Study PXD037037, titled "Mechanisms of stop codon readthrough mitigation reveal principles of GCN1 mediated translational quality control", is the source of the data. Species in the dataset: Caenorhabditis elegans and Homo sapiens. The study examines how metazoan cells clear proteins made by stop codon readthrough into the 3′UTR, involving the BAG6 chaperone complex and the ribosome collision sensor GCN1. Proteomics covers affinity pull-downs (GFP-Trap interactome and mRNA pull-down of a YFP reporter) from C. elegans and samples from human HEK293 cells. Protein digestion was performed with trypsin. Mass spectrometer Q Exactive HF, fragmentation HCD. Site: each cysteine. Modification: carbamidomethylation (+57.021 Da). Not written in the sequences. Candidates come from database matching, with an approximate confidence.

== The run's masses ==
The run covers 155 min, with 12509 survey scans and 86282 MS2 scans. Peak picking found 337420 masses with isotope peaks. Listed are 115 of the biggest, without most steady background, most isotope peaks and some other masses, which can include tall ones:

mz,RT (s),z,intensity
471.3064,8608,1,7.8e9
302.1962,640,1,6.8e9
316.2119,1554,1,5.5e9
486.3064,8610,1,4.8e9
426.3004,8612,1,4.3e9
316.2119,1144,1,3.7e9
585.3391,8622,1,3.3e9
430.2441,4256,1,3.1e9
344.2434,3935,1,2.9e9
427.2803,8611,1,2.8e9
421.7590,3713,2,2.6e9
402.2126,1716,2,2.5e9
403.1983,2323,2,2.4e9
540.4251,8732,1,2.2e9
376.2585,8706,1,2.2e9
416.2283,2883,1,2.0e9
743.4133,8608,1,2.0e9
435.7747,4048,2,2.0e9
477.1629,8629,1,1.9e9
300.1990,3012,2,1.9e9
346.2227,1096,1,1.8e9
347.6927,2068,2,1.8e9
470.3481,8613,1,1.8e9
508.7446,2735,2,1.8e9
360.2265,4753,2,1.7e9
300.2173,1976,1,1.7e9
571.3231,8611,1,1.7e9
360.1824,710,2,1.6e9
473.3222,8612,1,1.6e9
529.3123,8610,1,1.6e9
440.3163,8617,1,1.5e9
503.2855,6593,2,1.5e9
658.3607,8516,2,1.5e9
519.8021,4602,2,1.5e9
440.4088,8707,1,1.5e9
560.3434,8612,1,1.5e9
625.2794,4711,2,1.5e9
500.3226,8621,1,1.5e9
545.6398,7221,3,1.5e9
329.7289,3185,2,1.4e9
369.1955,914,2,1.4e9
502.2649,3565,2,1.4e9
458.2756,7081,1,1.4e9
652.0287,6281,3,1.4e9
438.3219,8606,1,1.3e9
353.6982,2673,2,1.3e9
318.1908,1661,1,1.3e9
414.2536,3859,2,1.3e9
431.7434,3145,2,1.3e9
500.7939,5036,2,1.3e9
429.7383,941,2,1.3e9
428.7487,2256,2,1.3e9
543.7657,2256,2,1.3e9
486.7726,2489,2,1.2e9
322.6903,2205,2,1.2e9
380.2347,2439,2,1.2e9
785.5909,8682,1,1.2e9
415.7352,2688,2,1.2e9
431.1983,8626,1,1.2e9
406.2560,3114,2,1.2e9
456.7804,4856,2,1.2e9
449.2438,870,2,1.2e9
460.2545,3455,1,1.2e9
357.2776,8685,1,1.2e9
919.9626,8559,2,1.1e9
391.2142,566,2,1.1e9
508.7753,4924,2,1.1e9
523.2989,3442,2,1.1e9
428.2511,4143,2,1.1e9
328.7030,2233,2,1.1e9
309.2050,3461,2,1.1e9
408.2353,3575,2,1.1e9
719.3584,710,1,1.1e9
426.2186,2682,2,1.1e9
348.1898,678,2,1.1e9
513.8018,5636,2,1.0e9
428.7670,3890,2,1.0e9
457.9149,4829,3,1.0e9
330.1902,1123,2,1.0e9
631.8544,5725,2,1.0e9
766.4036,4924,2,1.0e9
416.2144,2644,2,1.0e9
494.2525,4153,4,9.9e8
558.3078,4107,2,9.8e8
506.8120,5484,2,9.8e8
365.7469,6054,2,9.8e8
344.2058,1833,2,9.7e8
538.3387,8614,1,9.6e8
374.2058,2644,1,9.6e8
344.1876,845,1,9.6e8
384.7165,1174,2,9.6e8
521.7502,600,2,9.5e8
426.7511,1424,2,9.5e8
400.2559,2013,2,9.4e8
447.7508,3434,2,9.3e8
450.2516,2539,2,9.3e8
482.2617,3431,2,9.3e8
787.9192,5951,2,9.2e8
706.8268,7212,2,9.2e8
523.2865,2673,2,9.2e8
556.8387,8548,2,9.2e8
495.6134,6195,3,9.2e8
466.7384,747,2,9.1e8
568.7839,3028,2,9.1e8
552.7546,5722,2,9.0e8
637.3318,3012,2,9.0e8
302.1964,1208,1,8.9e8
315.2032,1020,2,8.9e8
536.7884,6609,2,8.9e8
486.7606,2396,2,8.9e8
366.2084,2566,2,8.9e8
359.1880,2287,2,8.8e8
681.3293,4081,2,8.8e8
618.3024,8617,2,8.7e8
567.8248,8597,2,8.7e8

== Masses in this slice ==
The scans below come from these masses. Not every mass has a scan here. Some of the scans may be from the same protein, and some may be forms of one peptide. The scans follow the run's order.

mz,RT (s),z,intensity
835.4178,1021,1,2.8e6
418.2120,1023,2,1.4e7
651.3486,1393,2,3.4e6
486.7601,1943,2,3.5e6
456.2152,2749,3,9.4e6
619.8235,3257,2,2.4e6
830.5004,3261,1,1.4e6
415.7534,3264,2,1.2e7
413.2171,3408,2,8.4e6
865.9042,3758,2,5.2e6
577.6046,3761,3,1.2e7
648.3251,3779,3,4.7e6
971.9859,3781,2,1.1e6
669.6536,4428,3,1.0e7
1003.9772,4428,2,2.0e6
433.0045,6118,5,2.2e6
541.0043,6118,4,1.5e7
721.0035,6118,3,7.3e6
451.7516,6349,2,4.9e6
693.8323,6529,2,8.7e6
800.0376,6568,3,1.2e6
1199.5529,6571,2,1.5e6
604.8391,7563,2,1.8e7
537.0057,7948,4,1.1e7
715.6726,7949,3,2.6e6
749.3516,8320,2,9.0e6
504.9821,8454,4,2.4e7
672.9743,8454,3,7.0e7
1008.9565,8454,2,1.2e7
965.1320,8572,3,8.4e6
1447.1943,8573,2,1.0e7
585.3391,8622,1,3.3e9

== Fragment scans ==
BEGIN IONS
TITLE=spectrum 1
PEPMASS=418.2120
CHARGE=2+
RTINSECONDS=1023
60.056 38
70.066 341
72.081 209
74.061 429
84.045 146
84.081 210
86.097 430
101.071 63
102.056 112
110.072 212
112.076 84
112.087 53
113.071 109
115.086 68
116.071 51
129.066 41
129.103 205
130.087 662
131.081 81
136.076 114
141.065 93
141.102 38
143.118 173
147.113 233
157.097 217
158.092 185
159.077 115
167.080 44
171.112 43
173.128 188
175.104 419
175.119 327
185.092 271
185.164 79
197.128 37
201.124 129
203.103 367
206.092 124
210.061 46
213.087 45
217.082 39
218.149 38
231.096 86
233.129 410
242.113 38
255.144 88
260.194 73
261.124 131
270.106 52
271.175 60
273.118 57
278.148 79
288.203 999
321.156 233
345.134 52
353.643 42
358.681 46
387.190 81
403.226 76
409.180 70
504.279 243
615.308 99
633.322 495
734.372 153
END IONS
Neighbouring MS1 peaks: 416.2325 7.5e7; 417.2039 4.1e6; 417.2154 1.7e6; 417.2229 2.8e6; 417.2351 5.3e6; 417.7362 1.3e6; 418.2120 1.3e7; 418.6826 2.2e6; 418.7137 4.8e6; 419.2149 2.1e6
Proposed sequence: TTETDLR
Match confidence: 0.99
Ion assignments:
288.203  y2+
633.322  y5+
86.097  L/I immonium
74.061  a1+
203.103  b2+
175.119  y1+
185.092  b2-H2O+
504.279  y4+
158.092  y1-NH3+
734.372  y6+
84.045  E-H2O immonium
102.056  E immonium
615.308  y5-H2O+
403.226  y3+
271.175  y2-NH3+
112.087  R-NH3 immonium
358.681  y6-H2O++

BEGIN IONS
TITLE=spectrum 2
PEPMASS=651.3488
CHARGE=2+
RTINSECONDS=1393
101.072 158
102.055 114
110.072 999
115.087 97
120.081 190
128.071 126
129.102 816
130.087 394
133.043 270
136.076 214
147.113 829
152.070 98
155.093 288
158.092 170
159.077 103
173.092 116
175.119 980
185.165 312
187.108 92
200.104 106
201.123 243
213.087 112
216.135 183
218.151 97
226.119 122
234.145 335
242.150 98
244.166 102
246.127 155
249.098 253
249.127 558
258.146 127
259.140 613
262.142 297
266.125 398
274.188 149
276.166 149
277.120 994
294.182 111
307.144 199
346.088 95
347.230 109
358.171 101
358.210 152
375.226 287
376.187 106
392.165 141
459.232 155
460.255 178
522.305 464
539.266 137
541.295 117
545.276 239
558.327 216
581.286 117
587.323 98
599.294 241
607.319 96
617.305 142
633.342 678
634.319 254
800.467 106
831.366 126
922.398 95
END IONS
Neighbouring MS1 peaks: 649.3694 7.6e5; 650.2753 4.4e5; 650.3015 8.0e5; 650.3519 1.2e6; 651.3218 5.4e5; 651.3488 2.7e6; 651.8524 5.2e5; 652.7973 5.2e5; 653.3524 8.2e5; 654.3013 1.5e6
Proposed sequence: no peptide assigned

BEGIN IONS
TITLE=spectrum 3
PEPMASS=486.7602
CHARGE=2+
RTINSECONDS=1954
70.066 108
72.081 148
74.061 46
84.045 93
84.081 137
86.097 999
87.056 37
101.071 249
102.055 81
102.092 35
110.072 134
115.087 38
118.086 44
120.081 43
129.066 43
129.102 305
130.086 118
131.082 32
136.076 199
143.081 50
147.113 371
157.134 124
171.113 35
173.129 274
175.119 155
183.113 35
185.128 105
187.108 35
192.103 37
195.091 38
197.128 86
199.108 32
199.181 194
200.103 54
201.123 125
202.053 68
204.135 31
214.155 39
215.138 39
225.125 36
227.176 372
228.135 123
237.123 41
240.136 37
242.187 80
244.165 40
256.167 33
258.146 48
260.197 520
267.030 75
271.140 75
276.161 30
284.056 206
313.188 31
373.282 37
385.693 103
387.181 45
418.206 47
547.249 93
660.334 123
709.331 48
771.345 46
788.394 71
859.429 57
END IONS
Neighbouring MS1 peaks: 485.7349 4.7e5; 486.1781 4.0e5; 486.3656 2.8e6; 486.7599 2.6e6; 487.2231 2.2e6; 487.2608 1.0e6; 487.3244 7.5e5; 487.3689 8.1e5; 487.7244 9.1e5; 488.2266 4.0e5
Proposed sequence: LAQLENER
Match confidence: 0.99
Ion assignments:
86.097  L/I immonium
101.071  Q immonium
175.119  y1+
157.134  a2+
660.334  y5+
185.128  b2+
385.693  y6-H2O++
547.249  y4+
84.045  E-H2O immonium
102.055  E immonium
788.394  y6+
859.429  y7+
418.206  y3+
87.056  N immonium
313.188  b3+

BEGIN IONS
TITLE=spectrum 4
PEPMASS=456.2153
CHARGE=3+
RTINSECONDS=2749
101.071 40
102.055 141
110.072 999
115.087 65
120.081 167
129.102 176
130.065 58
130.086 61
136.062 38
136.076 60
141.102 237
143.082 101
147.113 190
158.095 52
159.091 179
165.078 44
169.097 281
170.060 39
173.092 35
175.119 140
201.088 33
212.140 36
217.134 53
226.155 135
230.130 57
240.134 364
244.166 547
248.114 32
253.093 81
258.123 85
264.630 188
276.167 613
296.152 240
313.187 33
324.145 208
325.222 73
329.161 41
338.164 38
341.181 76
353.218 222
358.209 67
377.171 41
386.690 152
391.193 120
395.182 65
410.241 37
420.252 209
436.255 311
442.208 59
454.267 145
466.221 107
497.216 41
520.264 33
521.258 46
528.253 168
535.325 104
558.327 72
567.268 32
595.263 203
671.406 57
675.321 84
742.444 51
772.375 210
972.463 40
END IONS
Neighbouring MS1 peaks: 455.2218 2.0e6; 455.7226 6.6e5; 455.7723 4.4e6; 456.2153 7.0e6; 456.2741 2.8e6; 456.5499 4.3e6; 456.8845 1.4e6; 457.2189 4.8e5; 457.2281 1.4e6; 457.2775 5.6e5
Proposed sequence: HWAAEPFHDTR
Match confidence: 0.99
Ion assignments:
110.072  H immonium
276.167  y2+
296.152  a2+
772.375  y6+
324.145  b2+
595.263  b5+
264.630  y4++
159.091  W immonium
528.253  y4+
120.081  F immonium
386.690  y6++
102.055  E immonium
175.119  y1+
391.193  y3+
466.221  b4+
143.082  internal-AA
258.123  internal-WA
675.321  y5+
253.093  internal-HD
115.087  internal-AA-CO
395.182  b3+
442.208  y7-H2O++
230.130  internal-WA-CO
497.216  internal-PFHD
329.161  y5-H2O++
377.171  b3-H2O+
338.164  y5++
173.092  internal-AE-CO
201.088  internal-AE
567.268  a5+

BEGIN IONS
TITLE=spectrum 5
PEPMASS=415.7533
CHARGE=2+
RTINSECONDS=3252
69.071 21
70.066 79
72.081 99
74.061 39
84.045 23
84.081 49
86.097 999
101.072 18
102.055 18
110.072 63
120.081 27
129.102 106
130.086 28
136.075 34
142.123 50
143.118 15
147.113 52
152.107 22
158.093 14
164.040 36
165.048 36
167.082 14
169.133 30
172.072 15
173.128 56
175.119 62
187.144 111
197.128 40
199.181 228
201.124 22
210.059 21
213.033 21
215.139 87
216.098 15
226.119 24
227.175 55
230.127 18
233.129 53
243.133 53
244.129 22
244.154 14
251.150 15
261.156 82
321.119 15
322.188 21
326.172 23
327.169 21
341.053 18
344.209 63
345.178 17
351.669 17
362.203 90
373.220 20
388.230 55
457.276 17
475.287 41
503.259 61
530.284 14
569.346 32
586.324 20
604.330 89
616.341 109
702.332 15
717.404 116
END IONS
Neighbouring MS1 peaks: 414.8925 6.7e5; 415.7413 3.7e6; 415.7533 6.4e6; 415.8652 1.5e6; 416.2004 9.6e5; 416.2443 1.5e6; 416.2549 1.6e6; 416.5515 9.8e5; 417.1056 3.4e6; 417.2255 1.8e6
Proposed sequence: ILELTNK
Match confidence: 0.95
Ion assignments:
86.097  L/I immonium
199.181  a2+
187.144  internal-LT-CO
129.102  y1-H2O+
362.203  y3+
604.330  y5+
215.139  internal-LT
261.156  y2+
227.175  b2+
243.133  internal-LE
147.113  y1+
84.081  K-NH3 immonium
475.287  y4+
197.128  internal-LT-H2O
74.061  T immonium
130.086  y1-NH3+
84.045  E-H2O immonium
244.129  y2-NH3+
586.324  y5-H2O+
102.055  E immonium
457.276  y4-H2O+
345.178  y3-NH3+
216.098  internal-TN

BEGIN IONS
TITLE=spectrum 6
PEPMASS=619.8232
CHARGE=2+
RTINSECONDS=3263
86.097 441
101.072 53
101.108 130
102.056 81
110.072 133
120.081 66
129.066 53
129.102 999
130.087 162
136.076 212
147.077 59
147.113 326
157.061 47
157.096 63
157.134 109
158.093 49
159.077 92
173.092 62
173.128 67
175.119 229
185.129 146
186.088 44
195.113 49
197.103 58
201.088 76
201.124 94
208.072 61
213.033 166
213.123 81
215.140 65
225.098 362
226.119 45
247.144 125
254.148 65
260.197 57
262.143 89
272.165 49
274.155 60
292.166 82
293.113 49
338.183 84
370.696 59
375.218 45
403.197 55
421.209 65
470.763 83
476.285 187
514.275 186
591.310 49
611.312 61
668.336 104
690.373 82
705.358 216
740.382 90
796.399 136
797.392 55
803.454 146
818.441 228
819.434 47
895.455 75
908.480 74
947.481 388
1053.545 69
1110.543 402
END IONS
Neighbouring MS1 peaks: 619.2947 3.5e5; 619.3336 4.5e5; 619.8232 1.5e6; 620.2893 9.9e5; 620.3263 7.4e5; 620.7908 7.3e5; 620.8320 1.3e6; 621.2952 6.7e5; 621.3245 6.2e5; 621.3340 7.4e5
Proposed sequence: KYEINDLTSR
Match confidence: 0.99
Ion assignments:
86.097  L/I immonium
1110.543  y9+
947.481  y8+
175.119  y1+
818.441  y7+
705.358  y6+
136.076  Y immonium
476.285  y4+
101.108  a1+
292.166  b2+
102.056  E immonium
421.209  b3+
611.312  parent-NH3++
274.155  b2-H2O+
403.197  b3-H2O+
591.310  y5+
158.093  y1-NH3+

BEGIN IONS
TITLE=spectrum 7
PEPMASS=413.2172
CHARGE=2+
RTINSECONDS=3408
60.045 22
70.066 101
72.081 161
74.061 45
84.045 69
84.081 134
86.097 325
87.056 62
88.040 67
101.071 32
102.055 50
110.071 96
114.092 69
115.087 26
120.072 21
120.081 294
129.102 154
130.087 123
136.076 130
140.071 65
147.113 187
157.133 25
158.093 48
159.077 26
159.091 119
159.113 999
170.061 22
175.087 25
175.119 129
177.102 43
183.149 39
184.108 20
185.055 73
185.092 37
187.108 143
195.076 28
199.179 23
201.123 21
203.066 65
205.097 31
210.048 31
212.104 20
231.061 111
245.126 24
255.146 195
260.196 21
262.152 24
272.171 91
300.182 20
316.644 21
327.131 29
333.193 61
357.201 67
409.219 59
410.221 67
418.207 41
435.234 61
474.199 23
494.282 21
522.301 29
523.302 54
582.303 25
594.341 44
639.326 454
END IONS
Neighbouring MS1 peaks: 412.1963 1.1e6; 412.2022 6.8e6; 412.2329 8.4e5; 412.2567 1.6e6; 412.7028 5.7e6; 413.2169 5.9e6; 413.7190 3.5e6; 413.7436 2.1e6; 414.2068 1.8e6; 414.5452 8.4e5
Proposed sequence: SVGFYPR
Match confidence: 0.99
Ion assignments:
159.113  a2+
639.326  y5+
120.081  F immonium
255.146  y2-NH3+
72.081  V immonium
187.108  b2+
136.076  Y immonium
175.119  y1+
70.066  P immonium
272.171  y2+
435.234  y3+
158.093  y1-NH3+
177.102  internal-GF-CO
418.207  y3-NH3+
205.097  internal-GF
582.303  y4+
60.045  a1+

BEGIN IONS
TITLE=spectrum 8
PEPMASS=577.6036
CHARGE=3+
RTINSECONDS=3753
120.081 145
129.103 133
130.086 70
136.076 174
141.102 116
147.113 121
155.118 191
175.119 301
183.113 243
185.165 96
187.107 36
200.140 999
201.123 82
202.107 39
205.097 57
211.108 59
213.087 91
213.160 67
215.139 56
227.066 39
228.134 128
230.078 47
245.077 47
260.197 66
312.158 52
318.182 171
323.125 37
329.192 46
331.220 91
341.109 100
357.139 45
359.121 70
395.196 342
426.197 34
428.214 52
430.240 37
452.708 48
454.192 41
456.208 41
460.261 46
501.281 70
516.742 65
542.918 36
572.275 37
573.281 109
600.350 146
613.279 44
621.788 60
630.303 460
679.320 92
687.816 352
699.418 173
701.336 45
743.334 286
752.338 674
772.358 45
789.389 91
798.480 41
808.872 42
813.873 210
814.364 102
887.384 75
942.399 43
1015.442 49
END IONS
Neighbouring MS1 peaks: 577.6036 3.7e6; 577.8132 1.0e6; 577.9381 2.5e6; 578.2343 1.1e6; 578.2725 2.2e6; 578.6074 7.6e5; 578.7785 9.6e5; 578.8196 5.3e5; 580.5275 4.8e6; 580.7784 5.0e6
Proposed sequence: NIEDNLQDAEEERR
Match confidence: 0.99
Ion assignments:
200.140  a2+
752.338  y12++
630.303  y10++
687.816  y11++
395.196  y6++
175.119  y1+
743.334  y12-H2O++
228.134  b2+
573.281  y9++
341.109  internal-EDN-H2O
331.220  y2+
789.389  y6+
887.384  y7-NH3+
359.121  internal-EDN
516.742  y8++
621.788  y10-NH3++
211.108  b2-NH3+
428.214  internal-LQDA
1015.442  y8-NH3+
452.708  y7++
245.077  internal-ED
230.078  internal-DN
460.261  y3+
772.358  y6-NH3+
808.872  y13++
454.192  b4-H2O+
227.066  internal-ED-H2O
572.275  y4-NH3+

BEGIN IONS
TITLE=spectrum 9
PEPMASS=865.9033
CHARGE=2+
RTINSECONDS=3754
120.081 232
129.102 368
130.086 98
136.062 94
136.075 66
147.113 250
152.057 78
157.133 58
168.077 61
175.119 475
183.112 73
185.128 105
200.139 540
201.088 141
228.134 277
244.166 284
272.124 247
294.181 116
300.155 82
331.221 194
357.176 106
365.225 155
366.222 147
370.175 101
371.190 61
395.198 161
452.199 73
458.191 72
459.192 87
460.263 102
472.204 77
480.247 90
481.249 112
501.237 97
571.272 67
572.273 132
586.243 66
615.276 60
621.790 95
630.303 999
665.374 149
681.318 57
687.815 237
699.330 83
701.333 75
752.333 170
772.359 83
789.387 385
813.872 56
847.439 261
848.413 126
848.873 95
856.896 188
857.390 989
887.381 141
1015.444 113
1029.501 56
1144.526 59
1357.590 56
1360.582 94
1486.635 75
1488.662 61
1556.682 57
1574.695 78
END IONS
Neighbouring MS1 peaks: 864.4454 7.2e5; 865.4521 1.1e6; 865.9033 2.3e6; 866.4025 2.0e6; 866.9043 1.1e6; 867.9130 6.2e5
Same neutral mass as scan 8, in a different charge state and at about the same time. The peaks in common include that scan's b2+, y1+, y2+, y3+, y6+, y10++, y11++ and y12++.
Proposed sequence: NIEDNLQDAEEERR
Match confidence: 0.99
Ion assignments:
630.303  y10++
857.390  parent-NH3++
200.139  a2+
175.119  y1+
789.387  y6+
228.134  b2+
687.815  y11++
331.221  y2+
856.896  parent-H2O++
752.333  y12++
887.381  y7-NH3+
201.088  internal-AE
572.273  y4-NH3+
1015.444  y8-NH3+
357.176  b3+
460.263  y3+
621.790  y10-NH3++
772.359  y6-NH3+
699.330  b6+
472.204  b4+
1486.635  y12-NH3+
586.243  b5+
1556.682  b13+
681.318  b6-H2O+
1357.590  y11-NH3+

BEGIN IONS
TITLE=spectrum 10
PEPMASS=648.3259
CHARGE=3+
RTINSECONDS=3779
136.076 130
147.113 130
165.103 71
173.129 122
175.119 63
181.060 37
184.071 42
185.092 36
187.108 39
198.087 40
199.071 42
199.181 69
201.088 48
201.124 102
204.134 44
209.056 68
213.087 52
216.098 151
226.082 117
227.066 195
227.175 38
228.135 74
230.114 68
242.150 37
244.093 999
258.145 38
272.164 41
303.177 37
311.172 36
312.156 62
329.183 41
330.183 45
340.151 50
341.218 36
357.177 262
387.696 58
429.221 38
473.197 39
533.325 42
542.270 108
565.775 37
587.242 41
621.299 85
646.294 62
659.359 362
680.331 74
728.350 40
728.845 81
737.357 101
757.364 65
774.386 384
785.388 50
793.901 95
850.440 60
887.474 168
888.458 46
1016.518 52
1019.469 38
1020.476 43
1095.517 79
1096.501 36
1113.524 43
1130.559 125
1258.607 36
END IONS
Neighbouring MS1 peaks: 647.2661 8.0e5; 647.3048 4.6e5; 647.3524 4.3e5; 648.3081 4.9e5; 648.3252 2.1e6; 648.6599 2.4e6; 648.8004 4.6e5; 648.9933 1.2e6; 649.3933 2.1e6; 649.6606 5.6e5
Proposed sequence: DQLLNTQNELN[Deamidated]GANNRK
Match confidence: 0.99
Ion assignments:
244.093  b2+
774.386  y7+
659.359  y6+
357.177  b3+
227.066  b2-NH3+
887.474  y8+
216.098  a2+
147.113  y1+
1130.559  y10+
226.082  b2-H2O+
737.357  y13++
793.901  y14++
621.299  y11-NH3++
728.845  y13-NH3++
228.135  internal-LN
680.331  y12++
199.181  internal-LL-CO
230.114  internal-TQ
757.364  y7-NH3+
850.440  y15++
387.696  y7++
1016.518  y9+
785.388  y14-NH3++
340.151  b3-NH3+
330.183  y6++
1113.524  y10-NH3+
329.183  a3+
728.350  y13-H2O++
473.197  internal-TQNE
227.175  internal-LL
242.150  internal-QL
1258.607  y11+
341.218  internal-LLN

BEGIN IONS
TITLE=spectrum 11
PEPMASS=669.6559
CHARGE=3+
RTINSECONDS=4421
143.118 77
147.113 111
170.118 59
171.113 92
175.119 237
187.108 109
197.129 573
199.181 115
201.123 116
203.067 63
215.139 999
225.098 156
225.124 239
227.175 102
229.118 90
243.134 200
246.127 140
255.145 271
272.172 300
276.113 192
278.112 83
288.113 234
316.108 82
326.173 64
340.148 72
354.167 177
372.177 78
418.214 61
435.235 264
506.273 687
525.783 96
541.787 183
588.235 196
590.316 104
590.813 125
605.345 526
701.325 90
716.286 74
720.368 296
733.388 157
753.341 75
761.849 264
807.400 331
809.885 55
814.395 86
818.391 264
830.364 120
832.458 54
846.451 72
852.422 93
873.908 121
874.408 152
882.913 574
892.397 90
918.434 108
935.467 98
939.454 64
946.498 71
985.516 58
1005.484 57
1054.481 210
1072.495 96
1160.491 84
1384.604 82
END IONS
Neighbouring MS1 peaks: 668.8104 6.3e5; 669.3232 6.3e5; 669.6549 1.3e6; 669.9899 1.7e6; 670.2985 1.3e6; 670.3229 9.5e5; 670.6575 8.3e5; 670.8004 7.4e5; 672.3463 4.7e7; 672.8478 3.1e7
Proposed sequence: EIEIGRGDSDQSDVAYPR
Match confidence: 0.99
Ion assignments:
215.139  a2+
506.273  y4+
882.913  y16++
605.345  y5+
807.400  y7+
272.172  y2+
720.368  y6+
255.145  y2-NH3+
435.235  y3+
761.849  y14++
818.391  y15++
225.124  b2-H2O+
175.119  y1+
1054.481  b10-H2O+
243.134  b2+
354.167  b3-H2O+
874.408  y16-H2O++ iso1
873.908  y16-H2O++
918.434  y8-NH3+
935.467  y8+
1072.495  b10+
852.422  b8-H2O+
171.113  internal-IG
1384.604  b13-H2O+
372.177  b3+
143.118  internal-IG-CO
753.341  y14-NH3++
939.454  y17++
203.067  internal-DS
809.885  y15-NH3++

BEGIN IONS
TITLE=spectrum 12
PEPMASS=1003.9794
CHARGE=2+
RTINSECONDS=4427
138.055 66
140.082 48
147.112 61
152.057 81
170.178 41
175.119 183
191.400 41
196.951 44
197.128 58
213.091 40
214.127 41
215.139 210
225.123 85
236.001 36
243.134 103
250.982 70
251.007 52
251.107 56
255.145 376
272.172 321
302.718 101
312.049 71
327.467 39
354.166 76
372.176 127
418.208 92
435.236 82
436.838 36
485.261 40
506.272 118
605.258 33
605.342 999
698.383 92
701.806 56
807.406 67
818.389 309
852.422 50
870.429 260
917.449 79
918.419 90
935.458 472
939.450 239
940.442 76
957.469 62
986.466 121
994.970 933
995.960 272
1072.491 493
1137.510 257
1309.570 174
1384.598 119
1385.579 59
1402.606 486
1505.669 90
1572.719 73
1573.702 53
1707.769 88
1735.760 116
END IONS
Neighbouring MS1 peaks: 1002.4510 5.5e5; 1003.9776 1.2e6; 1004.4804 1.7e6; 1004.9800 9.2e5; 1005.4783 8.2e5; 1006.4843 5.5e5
The same neutral mass as scan 11, in a different charge state and at about the same time. The peaks in common include that scan's y2+, y3+, y4+, y5+, y7+, y8+, y15++ and y17++.
Proposed sequence: EIEIGRGDSDQSDVAYPR
Match confidence: 0.99
Ion assignments:
605.342  y5+
994.970  parent-H2O++
1072.491  b10+
1402.606  b13+
935.458  y8+
255.145  y2-NH3+
272.172  y2+
818.389  y15++
870.429  b8+
1137.510  y10+
939.450  y17++
215.139  a2+
175.119  y1+
1309.570  y12+
372.176  b3+
1384.598  b13-H2O+
506.272  y4+
1735.760  b16+
243.134  b2+
418.208  y3-NH3+
698.383  b6+
1505.669  y14-NH3+
225.123  b2-H2O+
435.236  y3+
917.449  y8-H2O+
354.166  b3-H2O+
940.442  b9-NH3+
1572.719  b15+
807.406  y7+
957.469  b9+
1385.579  b13-NH3+
701.806  b13++
852.422  b8-H2O+
485.261  b4+

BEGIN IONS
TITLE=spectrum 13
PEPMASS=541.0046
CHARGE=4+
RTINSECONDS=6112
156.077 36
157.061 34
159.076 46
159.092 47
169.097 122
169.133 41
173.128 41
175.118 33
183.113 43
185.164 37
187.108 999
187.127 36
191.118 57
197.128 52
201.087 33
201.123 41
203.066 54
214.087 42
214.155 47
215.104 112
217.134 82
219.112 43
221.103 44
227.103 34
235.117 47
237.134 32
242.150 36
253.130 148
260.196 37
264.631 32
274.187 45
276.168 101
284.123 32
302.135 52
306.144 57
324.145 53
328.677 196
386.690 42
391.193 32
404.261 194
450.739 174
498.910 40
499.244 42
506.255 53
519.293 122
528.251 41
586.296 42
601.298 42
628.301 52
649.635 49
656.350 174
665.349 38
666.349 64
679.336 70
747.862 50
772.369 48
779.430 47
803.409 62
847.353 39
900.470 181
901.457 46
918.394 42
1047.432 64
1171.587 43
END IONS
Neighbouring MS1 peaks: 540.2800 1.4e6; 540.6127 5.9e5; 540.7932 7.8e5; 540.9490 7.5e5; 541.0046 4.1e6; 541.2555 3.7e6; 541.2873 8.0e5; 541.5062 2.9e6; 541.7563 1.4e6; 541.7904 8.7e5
Proposed sequence: DVSAFM[Oxidation]HWAAEPFHDTRK
Match confidence: 0.99
Ion assignments:
187.108  a2+
328.677  y5++
404.261  y3+
900.470  y7+
656.350  y5+
450.739  y7++
519.293  y4+
215.104  b2+
679.336  y11++
803.409  y6+
191.118  internal-AF-CO
306.144  internal-SAF
506.255  y8-H2O++
324.145  internal-HW
302.135  b3+
747.862  y12++
649.635  y16+++
159.092  W immonium
159.076  internal-SA
1171.587  y10+
219.112  internal-AF
586.296  y10++
499.244  y12+++ iso1
498.910  y12+++
227.103  internal-EP
201.087  internal-AE
391.193  y10+++
284.123  b3-H2O+

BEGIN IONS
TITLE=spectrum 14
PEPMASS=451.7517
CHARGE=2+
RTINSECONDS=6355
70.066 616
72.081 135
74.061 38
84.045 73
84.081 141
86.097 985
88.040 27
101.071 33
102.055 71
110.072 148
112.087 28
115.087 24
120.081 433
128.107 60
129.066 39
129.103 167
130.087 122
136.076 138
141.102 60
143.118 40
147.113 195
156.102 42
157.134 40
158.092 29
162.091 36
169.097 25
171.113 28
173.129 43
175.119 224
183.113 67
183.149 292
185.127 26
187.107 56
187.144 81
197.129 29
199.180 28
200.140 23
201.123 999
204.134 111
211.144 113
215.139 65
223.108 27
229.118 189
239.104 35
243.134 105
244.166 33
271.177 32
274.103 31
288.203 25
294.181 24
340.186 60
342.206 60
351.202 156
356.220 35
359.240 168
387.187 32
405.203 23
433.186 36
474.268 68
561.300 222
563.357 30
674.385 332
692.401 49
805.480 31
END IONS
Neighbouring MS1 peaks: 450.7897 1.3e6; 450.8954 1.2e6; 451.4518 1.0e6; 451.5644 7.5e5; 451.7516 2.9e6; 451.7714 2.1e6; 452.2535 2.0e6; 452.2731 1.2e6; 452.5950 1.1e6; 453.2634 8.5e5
Proposed sequence: DILSDALR
Match confidence: 0.90
Ion assignments:
201.123  a2+
86.097  L/I immonium
674.385  y6+
175.119  y1+
561.300  y5+
229.118  b2+
359.240  y3+
474.268  y4+
342.206  b3+
157.134  internal-AL-CO
387.187  internal-LSDA
271.177  y2-NH3+
274.103  internal-SDA
158.092  y1-NH3+
112.087  R-NH3 immonium
88.040  a1+
185.127  internal-AL
288.203  y2+

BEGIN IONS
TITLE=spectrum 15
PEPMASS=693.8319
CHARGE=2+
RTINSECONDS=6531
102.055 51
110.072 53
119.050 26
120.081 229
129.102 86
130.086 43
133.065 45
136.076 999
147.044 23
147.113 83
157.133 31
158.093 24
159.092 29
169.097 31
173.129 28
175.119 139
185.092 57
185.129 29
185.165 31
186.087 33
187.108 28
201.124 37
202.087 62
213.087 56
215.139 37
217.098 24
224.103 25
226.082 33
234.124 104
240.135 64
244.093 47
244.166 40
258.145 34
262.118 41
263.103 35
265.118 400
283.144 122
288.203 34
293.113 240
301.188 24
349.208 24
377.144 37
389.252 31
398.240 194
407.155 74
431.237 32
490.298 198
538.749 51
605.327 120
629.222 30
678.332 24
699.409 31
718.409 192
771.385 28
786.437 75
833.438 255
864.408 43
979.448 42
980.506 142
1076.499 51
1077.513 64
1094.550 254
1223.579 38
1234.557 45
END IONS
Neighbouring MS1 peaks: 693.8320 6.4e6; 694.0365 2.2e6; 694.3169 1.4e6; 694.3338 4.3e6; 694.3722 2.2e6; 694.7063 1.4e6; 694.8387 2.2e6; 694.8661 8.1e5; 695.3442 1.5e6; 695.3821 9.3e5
Proposed sequence: YENFDLDTTLR
Match confidence: 0.99
Ion assignments:
136.076  Y immonium
265.118  a2+
833.438  y7+
1094.550  y9+
293.113  b2+
120.081  F immonium
490.298  y4+
718.409  y6+
980.506  y8+
175.119  y1+
605.327  y5+
234.124  internal-NF-CO
407.155  b3+
1077.513  y9-NH3+
102.055  E immonium
244.093  internal-EN
262.118  internal-NF
1223.579  y10+
377.144  internal-NFD
215.139  internal-TL
263.103  internal-FD
288.203  y2+
226.082  internal-EN-H2O
389.252  y3+
158.093  y1-NH3+

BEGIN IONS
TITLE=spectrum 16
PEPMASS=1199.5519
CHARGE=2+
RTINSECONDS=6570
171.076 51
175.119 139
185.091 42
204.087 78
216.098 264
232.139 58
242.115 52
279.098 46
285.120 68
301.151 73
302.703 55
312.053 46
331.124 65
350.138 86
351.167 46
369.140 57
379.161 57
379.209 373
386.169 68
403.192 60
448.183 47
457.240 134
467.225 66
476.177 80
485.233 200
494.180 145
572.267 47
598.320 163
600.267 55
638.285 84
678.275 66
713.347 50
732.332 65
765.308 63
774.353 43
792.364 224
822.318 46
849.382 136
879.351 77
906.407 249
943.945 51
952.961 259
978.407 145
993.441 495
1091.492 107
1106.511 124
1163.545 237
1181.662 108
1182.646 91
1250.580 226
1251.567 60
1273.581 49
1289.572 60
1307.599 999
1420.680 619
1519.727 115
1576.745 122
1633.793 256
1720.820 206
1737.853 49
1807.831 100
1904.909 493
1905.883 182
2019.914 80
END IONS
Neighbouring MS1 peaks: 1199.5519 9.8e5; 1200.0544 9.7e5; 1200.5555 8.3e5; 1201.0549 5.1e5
Proposed sequence: SGAYDPSSGGVIGSGISGGPGGSDFGR
Match confidence: 0.99
Ion assignments:
1307.599  y15+
1420.680  y16+
993.441  y11+
1904.909  y22+
379.209  y3+
216.098  b3+
952.961  y22++
1633.793  y19+
906.407  y10+
1163.545  y13+
1250.580  y14+
792.364  y8+
1720.820  y20+
485.233  internal-PSSGGV
494.180  b5+
978.407  b11+
175.119  y1+
849.382  y9+
1106.511  y12+
1576.745  y18+
1519.727  y17+
1091.492  b12+
1807.831  y21+
638.285  y6+
476.177  b5-H2O+
2019.914  b24+
879.351  b10+
301.151  internal-SGGV
386.169  internal-PSSGG
678.275  b7+
765.308  b8+
1289.572  y15-H2O+
232.139  y2+
379.161  b4+
943.945  y22-H2O++
822.318  b9+
279.098  internal-YD
351.167  a4+
774.353  y8-H2O+
185.091  internal-PS

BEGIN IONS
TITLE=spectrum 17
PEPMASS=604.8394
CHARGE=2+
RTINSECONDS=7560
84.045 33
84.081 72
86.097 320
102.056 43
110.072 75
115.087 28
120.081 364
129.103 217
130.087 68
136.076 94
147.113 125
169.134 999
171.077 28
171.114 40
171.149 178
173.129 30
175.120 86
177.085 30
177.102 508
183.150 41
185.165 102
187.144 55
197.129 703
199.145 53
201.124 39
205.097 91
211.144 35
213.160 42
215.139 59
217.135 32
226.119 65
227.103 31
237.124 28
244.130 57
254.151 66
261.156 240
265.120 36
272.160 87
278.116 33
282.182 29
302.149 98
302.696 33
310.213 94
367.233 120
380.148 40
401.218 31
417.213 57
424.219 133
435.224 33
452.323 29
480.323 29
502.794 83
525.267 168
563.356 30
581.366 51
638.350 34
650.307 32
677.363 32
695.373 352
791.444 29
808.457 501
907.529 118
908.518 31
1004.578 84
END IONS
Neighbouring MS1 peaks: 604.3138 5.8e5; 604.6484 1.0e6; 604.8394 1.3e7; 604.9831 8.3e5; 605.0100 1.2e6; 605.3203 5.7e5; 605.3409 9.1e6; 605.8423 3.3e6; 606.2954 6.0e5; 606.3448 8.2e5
Proposed sequence: GFPVIGLTYNK
Match confidence: 0.99
Ion assignments:
169.134  internal-PV-CO
197.129  internal-PV
177.102  a2+
808.457  y7+
120.081  F immonium
695.373  y6+
86.097  L/I immonium
261.156  y2+
129.103  y1-H2O+
525.267  y4+
424.219  y3+
147.113  y1+
367.233  internal-PVIG
907.529  y8+
185.165  internal-VI-CO
302.149  b3+
136.076  Y immonium
310.213  internal-PVI
205.097  b2+
272.160  internal-GLT
1004.578  y9+
502.794  y9++
84.081  K-NH3 immonium
130.087  y1-NH3+
254.151  internal-GLT-H2O
215.139  internal-LT
244.130  y2-NH3+
187.144  internal-LT-CO
581.366  internal-PVIGLT
213.160  internal-VI
171.114  internal-IG
265.120  internal-TY
638.350  y5+
278.116  internal-YN
435.224  internal-GLTY
677.363  y6-H2O+
401.218  b4+
237.124  internal-TY-CO

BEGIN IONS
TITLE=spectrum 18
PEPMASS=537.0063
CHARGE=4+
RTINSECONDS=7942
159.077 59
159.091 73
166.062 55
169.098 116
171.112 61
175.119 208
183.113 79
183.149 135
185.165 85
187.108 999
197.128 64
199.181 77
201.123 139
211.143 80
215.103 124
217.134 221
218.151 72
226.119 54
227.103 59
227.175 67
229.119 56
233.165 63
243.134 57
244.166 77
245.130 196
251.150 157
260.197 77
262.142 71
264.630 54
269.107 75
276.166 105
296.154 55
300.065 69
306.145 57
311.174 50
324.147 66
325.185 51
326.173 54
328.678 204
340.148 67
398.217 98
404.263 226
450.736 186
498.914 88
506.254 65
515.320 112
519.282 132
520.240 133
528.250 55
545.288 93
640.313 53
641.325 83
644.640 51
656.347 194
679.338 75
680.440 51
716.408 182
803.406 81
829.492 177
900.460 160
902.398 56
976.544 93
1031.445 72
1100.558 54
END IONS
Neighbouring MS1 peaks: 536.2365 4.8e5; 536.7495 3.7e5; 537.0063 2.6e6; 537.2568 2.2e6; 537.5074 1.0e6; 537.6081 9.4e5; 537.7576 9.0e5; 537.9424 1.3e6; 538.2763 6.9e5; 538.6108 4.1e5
Compared with scan 13, this peptide measures about 15.99 Da lighter. Shared peaks include scan 13's y4+, y5+, y5++, y6+, y7+, y7++, y11++ and y12+++.
Proposed sequence: DVSAFMHWAAEPFHDTRK
Match confidence: 0.99
Ion assignments:
187.108  a2+
404.263  y3+
328.678  y5++
656.347  y5+
450.736  y7++
900.460  y7+
520.240  b5+
519.282  y4+
215.103  b2+
498.914  y12+++
803.406  y6+
679.338  y11++
159.091  W immonium
506.254  y8-H2O++
306.145  internal-SAF
1100.558  y9+

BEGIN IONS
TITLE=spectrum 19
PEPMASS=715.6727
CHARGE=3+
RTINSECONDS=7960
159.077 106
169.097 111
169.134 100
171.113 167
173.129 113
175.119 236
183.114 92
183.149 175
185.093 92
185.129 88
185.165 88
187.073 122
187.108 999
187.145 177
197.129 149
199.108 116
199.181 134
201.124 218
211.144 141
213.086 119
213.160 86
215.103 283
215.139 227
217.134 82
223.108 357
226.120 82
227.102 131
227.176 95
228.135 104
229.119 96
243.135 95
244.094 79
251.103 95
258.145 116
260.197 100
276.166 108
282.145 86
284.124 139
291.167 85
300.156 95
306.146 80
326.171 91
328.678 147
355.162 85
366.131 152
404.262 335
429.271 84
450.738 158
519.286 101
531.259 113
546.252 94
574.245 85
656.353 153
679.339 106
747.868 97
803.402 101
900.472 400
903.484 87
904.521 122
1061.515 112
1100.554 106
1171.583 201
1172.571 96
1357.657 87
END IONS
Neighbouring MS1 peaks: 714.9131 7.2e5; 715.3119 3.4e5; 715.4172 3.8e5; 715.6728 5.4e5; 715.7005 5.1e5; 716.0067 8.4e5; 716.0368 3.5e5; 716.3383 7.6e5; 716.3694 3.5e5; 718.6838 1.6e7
The same neutral mass as scan 18, at another charge and at about the same time. Recurring here: that scan's y3+, y4+, y5+, y5++, y7+, y7++, y9+ and y11++.
Proposed sequence: DVSAFMHWAAEPFHDTRK
Match confidence: 0.99
Ion assignments:
187.108  a2+
900.472  y7+
404.262  y3+
215.103  b2+
1171.583  y10+
450.738  y7++
656.353  y5+
328.678  y5++
284.124  b3-H2O+
258.145  internal-VSA
1100.554  y9+
679.339  y11++
519.286  y4+
747.868  y12++
1357.657  y11+
355.162  b4-H2O+
306.146  internal-SAF

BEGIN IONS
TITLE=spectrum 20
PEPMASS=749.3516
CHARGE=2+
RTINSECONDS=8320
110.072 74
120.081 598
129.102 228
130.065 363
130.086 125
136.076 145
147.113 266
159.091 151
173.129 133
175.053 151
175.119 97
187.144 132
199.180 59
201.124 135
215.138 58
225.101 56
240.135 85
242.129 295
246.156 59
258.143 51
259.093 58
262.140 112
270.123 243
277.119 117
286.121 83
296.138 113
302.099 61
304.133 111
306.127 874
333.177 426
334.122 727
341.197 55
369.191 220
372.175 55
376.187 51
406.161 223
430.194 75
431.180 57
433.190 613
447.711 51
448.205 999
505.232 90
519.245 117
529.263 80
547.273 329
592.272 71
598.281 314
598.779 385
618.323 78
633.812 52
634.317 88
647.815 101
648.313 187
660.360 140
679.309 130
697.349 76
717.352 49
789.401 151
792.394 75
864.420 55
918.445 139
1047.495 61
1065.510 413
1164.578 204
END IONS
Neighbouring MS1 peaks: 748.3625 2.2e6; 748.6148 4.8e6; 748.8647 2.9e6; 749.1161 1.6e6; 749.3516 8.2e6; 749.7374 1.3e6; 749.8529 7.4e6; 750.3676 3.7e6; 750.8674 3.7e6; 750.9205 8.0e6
Proposed sequence: M[Oxidation]WVFEEIVN[Deamidated]GEK
Match confidence: 0.65
Could also be: MW[Oxidation]VFEEIVN[Deamidated]GEK (0.30)
Positional isomers that this scan does not fully resolve.
Ion assignments, taking the likeliest candidate:
448.205  y4+
306.127  a2+
334.122  b2+
433.190  b3+
120.081  F immonium
333.177  y3+
1065.510  y9+
547.273  y5+
147.113  y1+
270.123  b2-CH4SO+
129.102  y1-H2O+
406.161  internal-FEE
369.191  b3-CH4SO+
1164.578  y10+
159.091  W immonium
789.401  y7+
660.360  y6+
918.445  y8+
130.086  y1-NH3+
277.119  internal-FE
519.245  internal-FEEI
505.232  internal-VFEE
529.263  y5-H2O+
430.194  y4-H2O+
302.099  internal-N[Deamidated]GE
1047.495  y9-H2O+
259.093  internal-EE
431.180  y4-NH3+
372.175  internal-EEI
376.187  internal-VFE
258.143  y2-H2O+
717.352  parent-CH4SO++

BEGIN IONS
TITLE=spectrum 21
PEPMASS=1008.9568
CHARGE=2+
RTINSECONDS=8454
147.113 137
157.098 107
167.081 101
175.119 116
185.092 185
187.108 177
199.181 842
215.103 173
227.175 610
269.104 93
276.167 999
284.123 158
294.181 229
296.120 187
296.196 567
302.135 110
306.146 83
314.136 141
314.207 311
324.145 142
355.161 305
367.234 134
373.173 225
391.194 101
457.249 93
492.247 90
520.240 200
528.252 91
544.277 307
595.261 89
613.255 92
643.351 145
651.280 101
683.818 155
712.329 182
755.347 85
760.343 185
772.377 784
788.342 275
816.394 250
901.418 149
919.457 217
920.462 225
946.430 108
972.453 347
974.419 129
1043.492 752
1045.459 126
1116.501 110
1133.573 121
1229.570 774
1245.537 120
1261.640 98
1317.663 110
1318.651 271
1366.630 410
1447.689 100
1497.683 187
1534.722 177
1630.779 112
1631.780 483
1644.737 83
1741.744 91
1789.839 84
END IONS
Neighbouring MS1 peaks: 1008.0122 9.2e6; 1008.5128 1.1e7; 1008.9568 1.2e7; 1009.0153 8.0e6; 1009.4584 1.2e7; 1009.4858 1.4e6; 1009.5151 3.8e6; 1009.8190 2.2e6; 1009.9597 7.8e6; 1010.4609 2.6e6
Compared with scan 18, this peptide measures about 128.10 Da lighter. Recurring here: that scan's b2+ and b5+. Moved by the same mass: scan 18's y3+ to 276.167 (y2+ here), y4+ to 391.194 (y3+ here), y5+ to 528.252 (y4+ here), y7+ to 772.377 (y6+ here), y9+ to 972.453 (y8+ here).
Proposed sequence: DVSAFMHWAAEPFHDTR
Match confidence: 0.99
Ion assignments:
276.167  y2+
772.377  y6+
1229.570  y10+
1043.492  y9+
1366.630  y11+
972.453  y8+
355.161  b4-H2O+
788.342  b7+
373.173  b4+
520.240  b5+
1497.683  y12+
760.343  a7+
187.108  a2+
215.103  b2+
284.123  b3-H2O+
683.818  y11++
901.418  y7+
324.145  internal-HW
974.419  b8+
1045.459  b9+
1245.537  b11+
175.119  y1+
1116.501  b10+
302.135  b3+
946.430  a8+
391.194  y3+
651.280  b6+
269.104  internal-MH
528.252  y4+
1741.744  b15+
492.247  a5+
755.347  y6-NH3+
306.146  internal-SAF
1644.737  y13+
Probable second peptide in the scan: IISAPSEGGANVFEVSYFK, charge 2, m/z 1008.01; its peaks: y1+ 147.113, b2+ 227.175, y2+ 294.181, b3+ 314.207, y4+ 544.277, y7+ 919.457, y15+ 1630.779

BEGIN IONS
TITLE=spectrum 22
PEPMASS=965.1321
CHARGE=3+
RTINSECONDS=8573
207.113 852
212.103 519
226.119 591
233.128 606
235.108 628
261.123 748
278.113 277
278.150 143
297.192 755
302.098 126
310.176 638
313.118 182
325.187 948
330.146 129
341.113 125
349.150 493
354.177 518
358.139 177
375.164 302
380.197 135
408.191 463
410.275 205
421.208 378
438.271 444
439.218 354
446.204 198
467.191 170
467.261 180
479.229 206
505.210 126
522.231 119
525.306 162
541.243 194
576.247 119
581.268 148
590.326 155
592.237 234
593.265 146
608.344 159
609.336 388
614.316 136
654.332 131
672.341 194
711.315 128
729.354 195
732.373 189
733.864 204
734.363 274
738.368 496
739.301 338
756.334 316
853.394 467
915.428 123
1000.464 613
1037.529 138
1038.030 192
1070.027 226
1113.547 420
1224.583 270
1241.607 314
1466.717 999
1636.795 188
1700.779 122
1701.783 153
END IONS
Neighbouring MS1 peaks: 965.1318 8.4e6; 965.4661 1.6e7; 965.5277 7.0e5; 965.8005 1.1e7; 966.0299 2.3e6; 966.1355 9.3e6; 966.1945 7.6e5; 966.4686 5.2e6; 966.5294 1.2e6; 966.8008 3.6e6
Proposed sequence: AYNPYFPGGIISM[Oxidation]PQQLFDEGIEYK
Match confidence: 0.98
Ion assignments:
1466.717  y12+
325.187  internal-PGGI
207.113  a2+
261.123  internal-PY
310.176  y2+
235.108  b2+
1000.464  y8+
233.128  internal-PY-CO
226.119  internal-PQ
212.103  internal-NP
354.177  internal-PQQ
738.368  y6+
349.150  b3+
853.394  b7+
408.191  internal-PYF
438.271  internal-PGGII
1113.547  y9+
421.208  y3-H2O+
439.218  y3+
756.334  b6+
1241.607  y10+
375.164  internal-YNP
278.113  internal-YN
734.363  y12++ iso1
1224.583  y21++
592.237  b5-NH3+
733.864  y12++
446.204  b4+
729.354  internal-PQQLFD
1636.795  y14-CH4SO+
467.261  internal-PQQL
525.306  internal-PGGIIS
1701.783  y14+ iso1
302.098  internal-DEG
1700.779  y14+
522.231  internal-NPYF

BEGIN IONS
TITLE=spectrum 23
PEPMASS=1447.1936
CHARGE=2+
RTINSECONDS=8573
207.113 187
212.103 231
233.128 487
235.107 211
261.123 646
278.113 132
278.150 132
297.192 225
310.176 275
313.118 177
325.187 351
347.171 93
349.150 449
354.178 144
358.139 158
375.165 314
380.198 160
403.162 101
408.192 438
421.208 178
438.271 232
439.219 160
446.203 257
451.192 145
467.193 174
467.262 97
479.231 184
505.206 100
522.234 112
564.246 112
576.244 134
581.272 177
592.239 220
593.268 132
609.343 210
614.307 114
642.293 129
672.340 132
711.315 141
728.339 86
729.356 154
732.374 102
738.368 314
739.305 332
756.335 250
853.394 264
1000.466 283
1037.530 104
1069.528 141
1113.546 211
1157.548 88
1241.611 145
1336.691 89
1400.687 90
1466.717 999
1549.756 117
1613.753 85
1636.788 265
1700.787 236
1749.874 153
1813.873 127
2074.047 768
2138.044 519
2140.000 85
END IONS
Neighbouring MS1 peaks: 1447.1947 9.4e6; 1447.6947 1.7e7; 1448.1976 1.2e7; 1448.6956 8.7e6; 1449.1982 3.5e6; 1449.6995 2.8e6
The same neutral mass as scan 22, at another charge and at about the same time. Recurring here: that scan's y2+, y3+, y6+, y8+, y9+, y10+, y12+ and y14+.
Proposed sequence: AYNPYFPGGIISM[Oxidation]PQQLFDEGIEYK
Match confidence: 0.99
Ion assignments:
1466.717  y12+
2074.047  y19-CH4SO+
261.123  internal-PY
2138.044  y19+
233.128  internal-PY-CO
349.150  b3+
408.192  internal-PYF
325.187  internal-PGGI
739.305  b6-NH3+
375.165  internal-YNP
738.368  y6+
1000.466  y8+
310.176  y2+
1636.788  y14-CH4SO+
853.394  b7+
446.203  b4+
756.335  b6+
1700.787  y14+
438.271  internal-PGGII
212.103  internal-NP
592.239  b5-NH3+
235.107  b2+
1113.546  y9+
207.113  a2+
421.208  y3-H2O+
439.219  y3+
729.356  internal-PQQLFD
1749.874  y15-CH4SO+
1241.611  y10+
354.178  internal-PQQ
1069.528  y19++
278.113  internal-YN
1813.873  y15+
1549.756  y13-CH4SO+
522.234  internal-NPYF
1037.530  y19-CH4SO++
467.262  internal-PQQL
728.339  a6+
1613.753  y13+

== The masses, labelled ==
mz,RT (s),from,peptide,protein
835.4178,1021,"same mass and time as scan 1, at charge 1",TTETDLR,lfi-1
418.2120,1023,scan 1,TTETDLR,lfi-1
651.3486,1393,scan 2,unknown,-
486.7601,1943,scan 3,LAQLENER,lfi-1
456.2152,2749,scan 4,HWAAEPFHDTR,cyc-1
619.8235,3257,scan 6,KYEINDLTSR,lfi-1
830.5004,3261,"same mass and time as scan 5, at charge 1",ILELTNK,lfi-1
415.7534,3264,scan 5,ILELTNK,lfi-1
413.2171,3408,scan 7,SVGFYPR,lfi-1
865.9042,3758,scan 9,NIEDNLQDAEEERR,lfi-1
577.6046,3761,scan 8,NIEDNLQDAEEERR,lfi-1
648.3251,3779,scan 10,DQLLNTQNELN[Deamidated]GANNRK,lfi-1
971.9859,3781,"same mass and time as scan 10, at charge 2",DQLLNTQNELN[Deamidated]GANNRK,lfi-1
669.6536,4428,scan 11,EIEIGRGDSDQSDVAYPR,lfi-1
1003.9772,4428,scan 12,EIEIGRGDSDQSDVAYPR,lfi-1
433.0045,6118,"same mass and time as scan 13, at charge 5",DVSAFM[Oxidation]HWAAEPFHDTRK,cyc-1
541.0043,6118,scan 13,DVSAFM[Oxidation]HWAAEPFHDTRK,cyc-1
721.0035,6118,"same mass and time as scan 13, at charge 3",DVSAFM[Oxidation]HWAAEPFHDTRK,cyc-1
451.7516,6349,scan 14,DILSDALR,lfi-1
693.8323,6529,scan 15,YENFDLDTTLR,Slit-like 3 protein (G5EDV7)
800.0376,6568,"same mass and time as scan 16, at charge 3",SGAYDPSSGGVIGSGISGGPGGSDFGR,lfi-1
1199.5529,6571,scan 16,SGAYDPSSGGVIGSGISGGPGGSDFGR,lfi-1
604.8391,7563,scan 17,GFPVIGLTYNK,Slit-like 3 protein (G5EDV7)
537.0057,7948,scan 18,DVSAFMHWAAEPFHDTRK,cyc-1
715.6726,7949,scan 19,DVSAFMHWAAEPFHDTRK,cyc-1
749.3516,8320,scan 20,M[Oxidation]WVFEEIVN[Deamidated]GEK (site uncertain),gpdh-2
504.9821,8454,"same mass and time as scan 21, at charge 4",DVSAFMHWAAEPFHDTR,cyc-1
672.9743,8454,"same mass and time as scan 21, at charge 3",DVSAFMHWAAEPFHDTR,cyc-1
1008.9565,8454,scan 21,DVSAFMHWAAEPFHDTR,cyc-1
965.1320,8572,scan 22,AYNPYFPGGIISM[Oxidation]PQQLFDEGIEYK,cyc-1
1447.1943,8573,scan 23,AYNPYFPGGIISM[Oxidation]PQQLFDEGIEYK,cyc-1
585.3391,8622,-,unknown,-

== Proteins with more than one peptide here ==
- Scans 1, 3, 5, 6, 7, 8, 9, 10, 11, 12, 14 and 16: 10 peptides of Rootletin-like coiled-coil domain-containing protein (lfi-1, H2L0I4). These scans cover residues 1561-1570, 1593-1600, 1642-1686, 1779-1792, 1967-1983, 2044-2050, 2074-2081, 2162-2168 and 2264-2270 of its 2392 residues.
- Scans 4, 13, 18, 19, 21, 22 and 23: 4 peptides of Cytochrome c domain-containing protein (cyc-1, Q18853). These scans cover residues 184-208 and 221-238 of its 285 residues.
- Scans 15 and 17: 2 peptides of Slit-like 3 protein (CELE_Y53H1B.2, G5EDV7). These scans cover residues 54-64 and 157-167 of its 222 residues.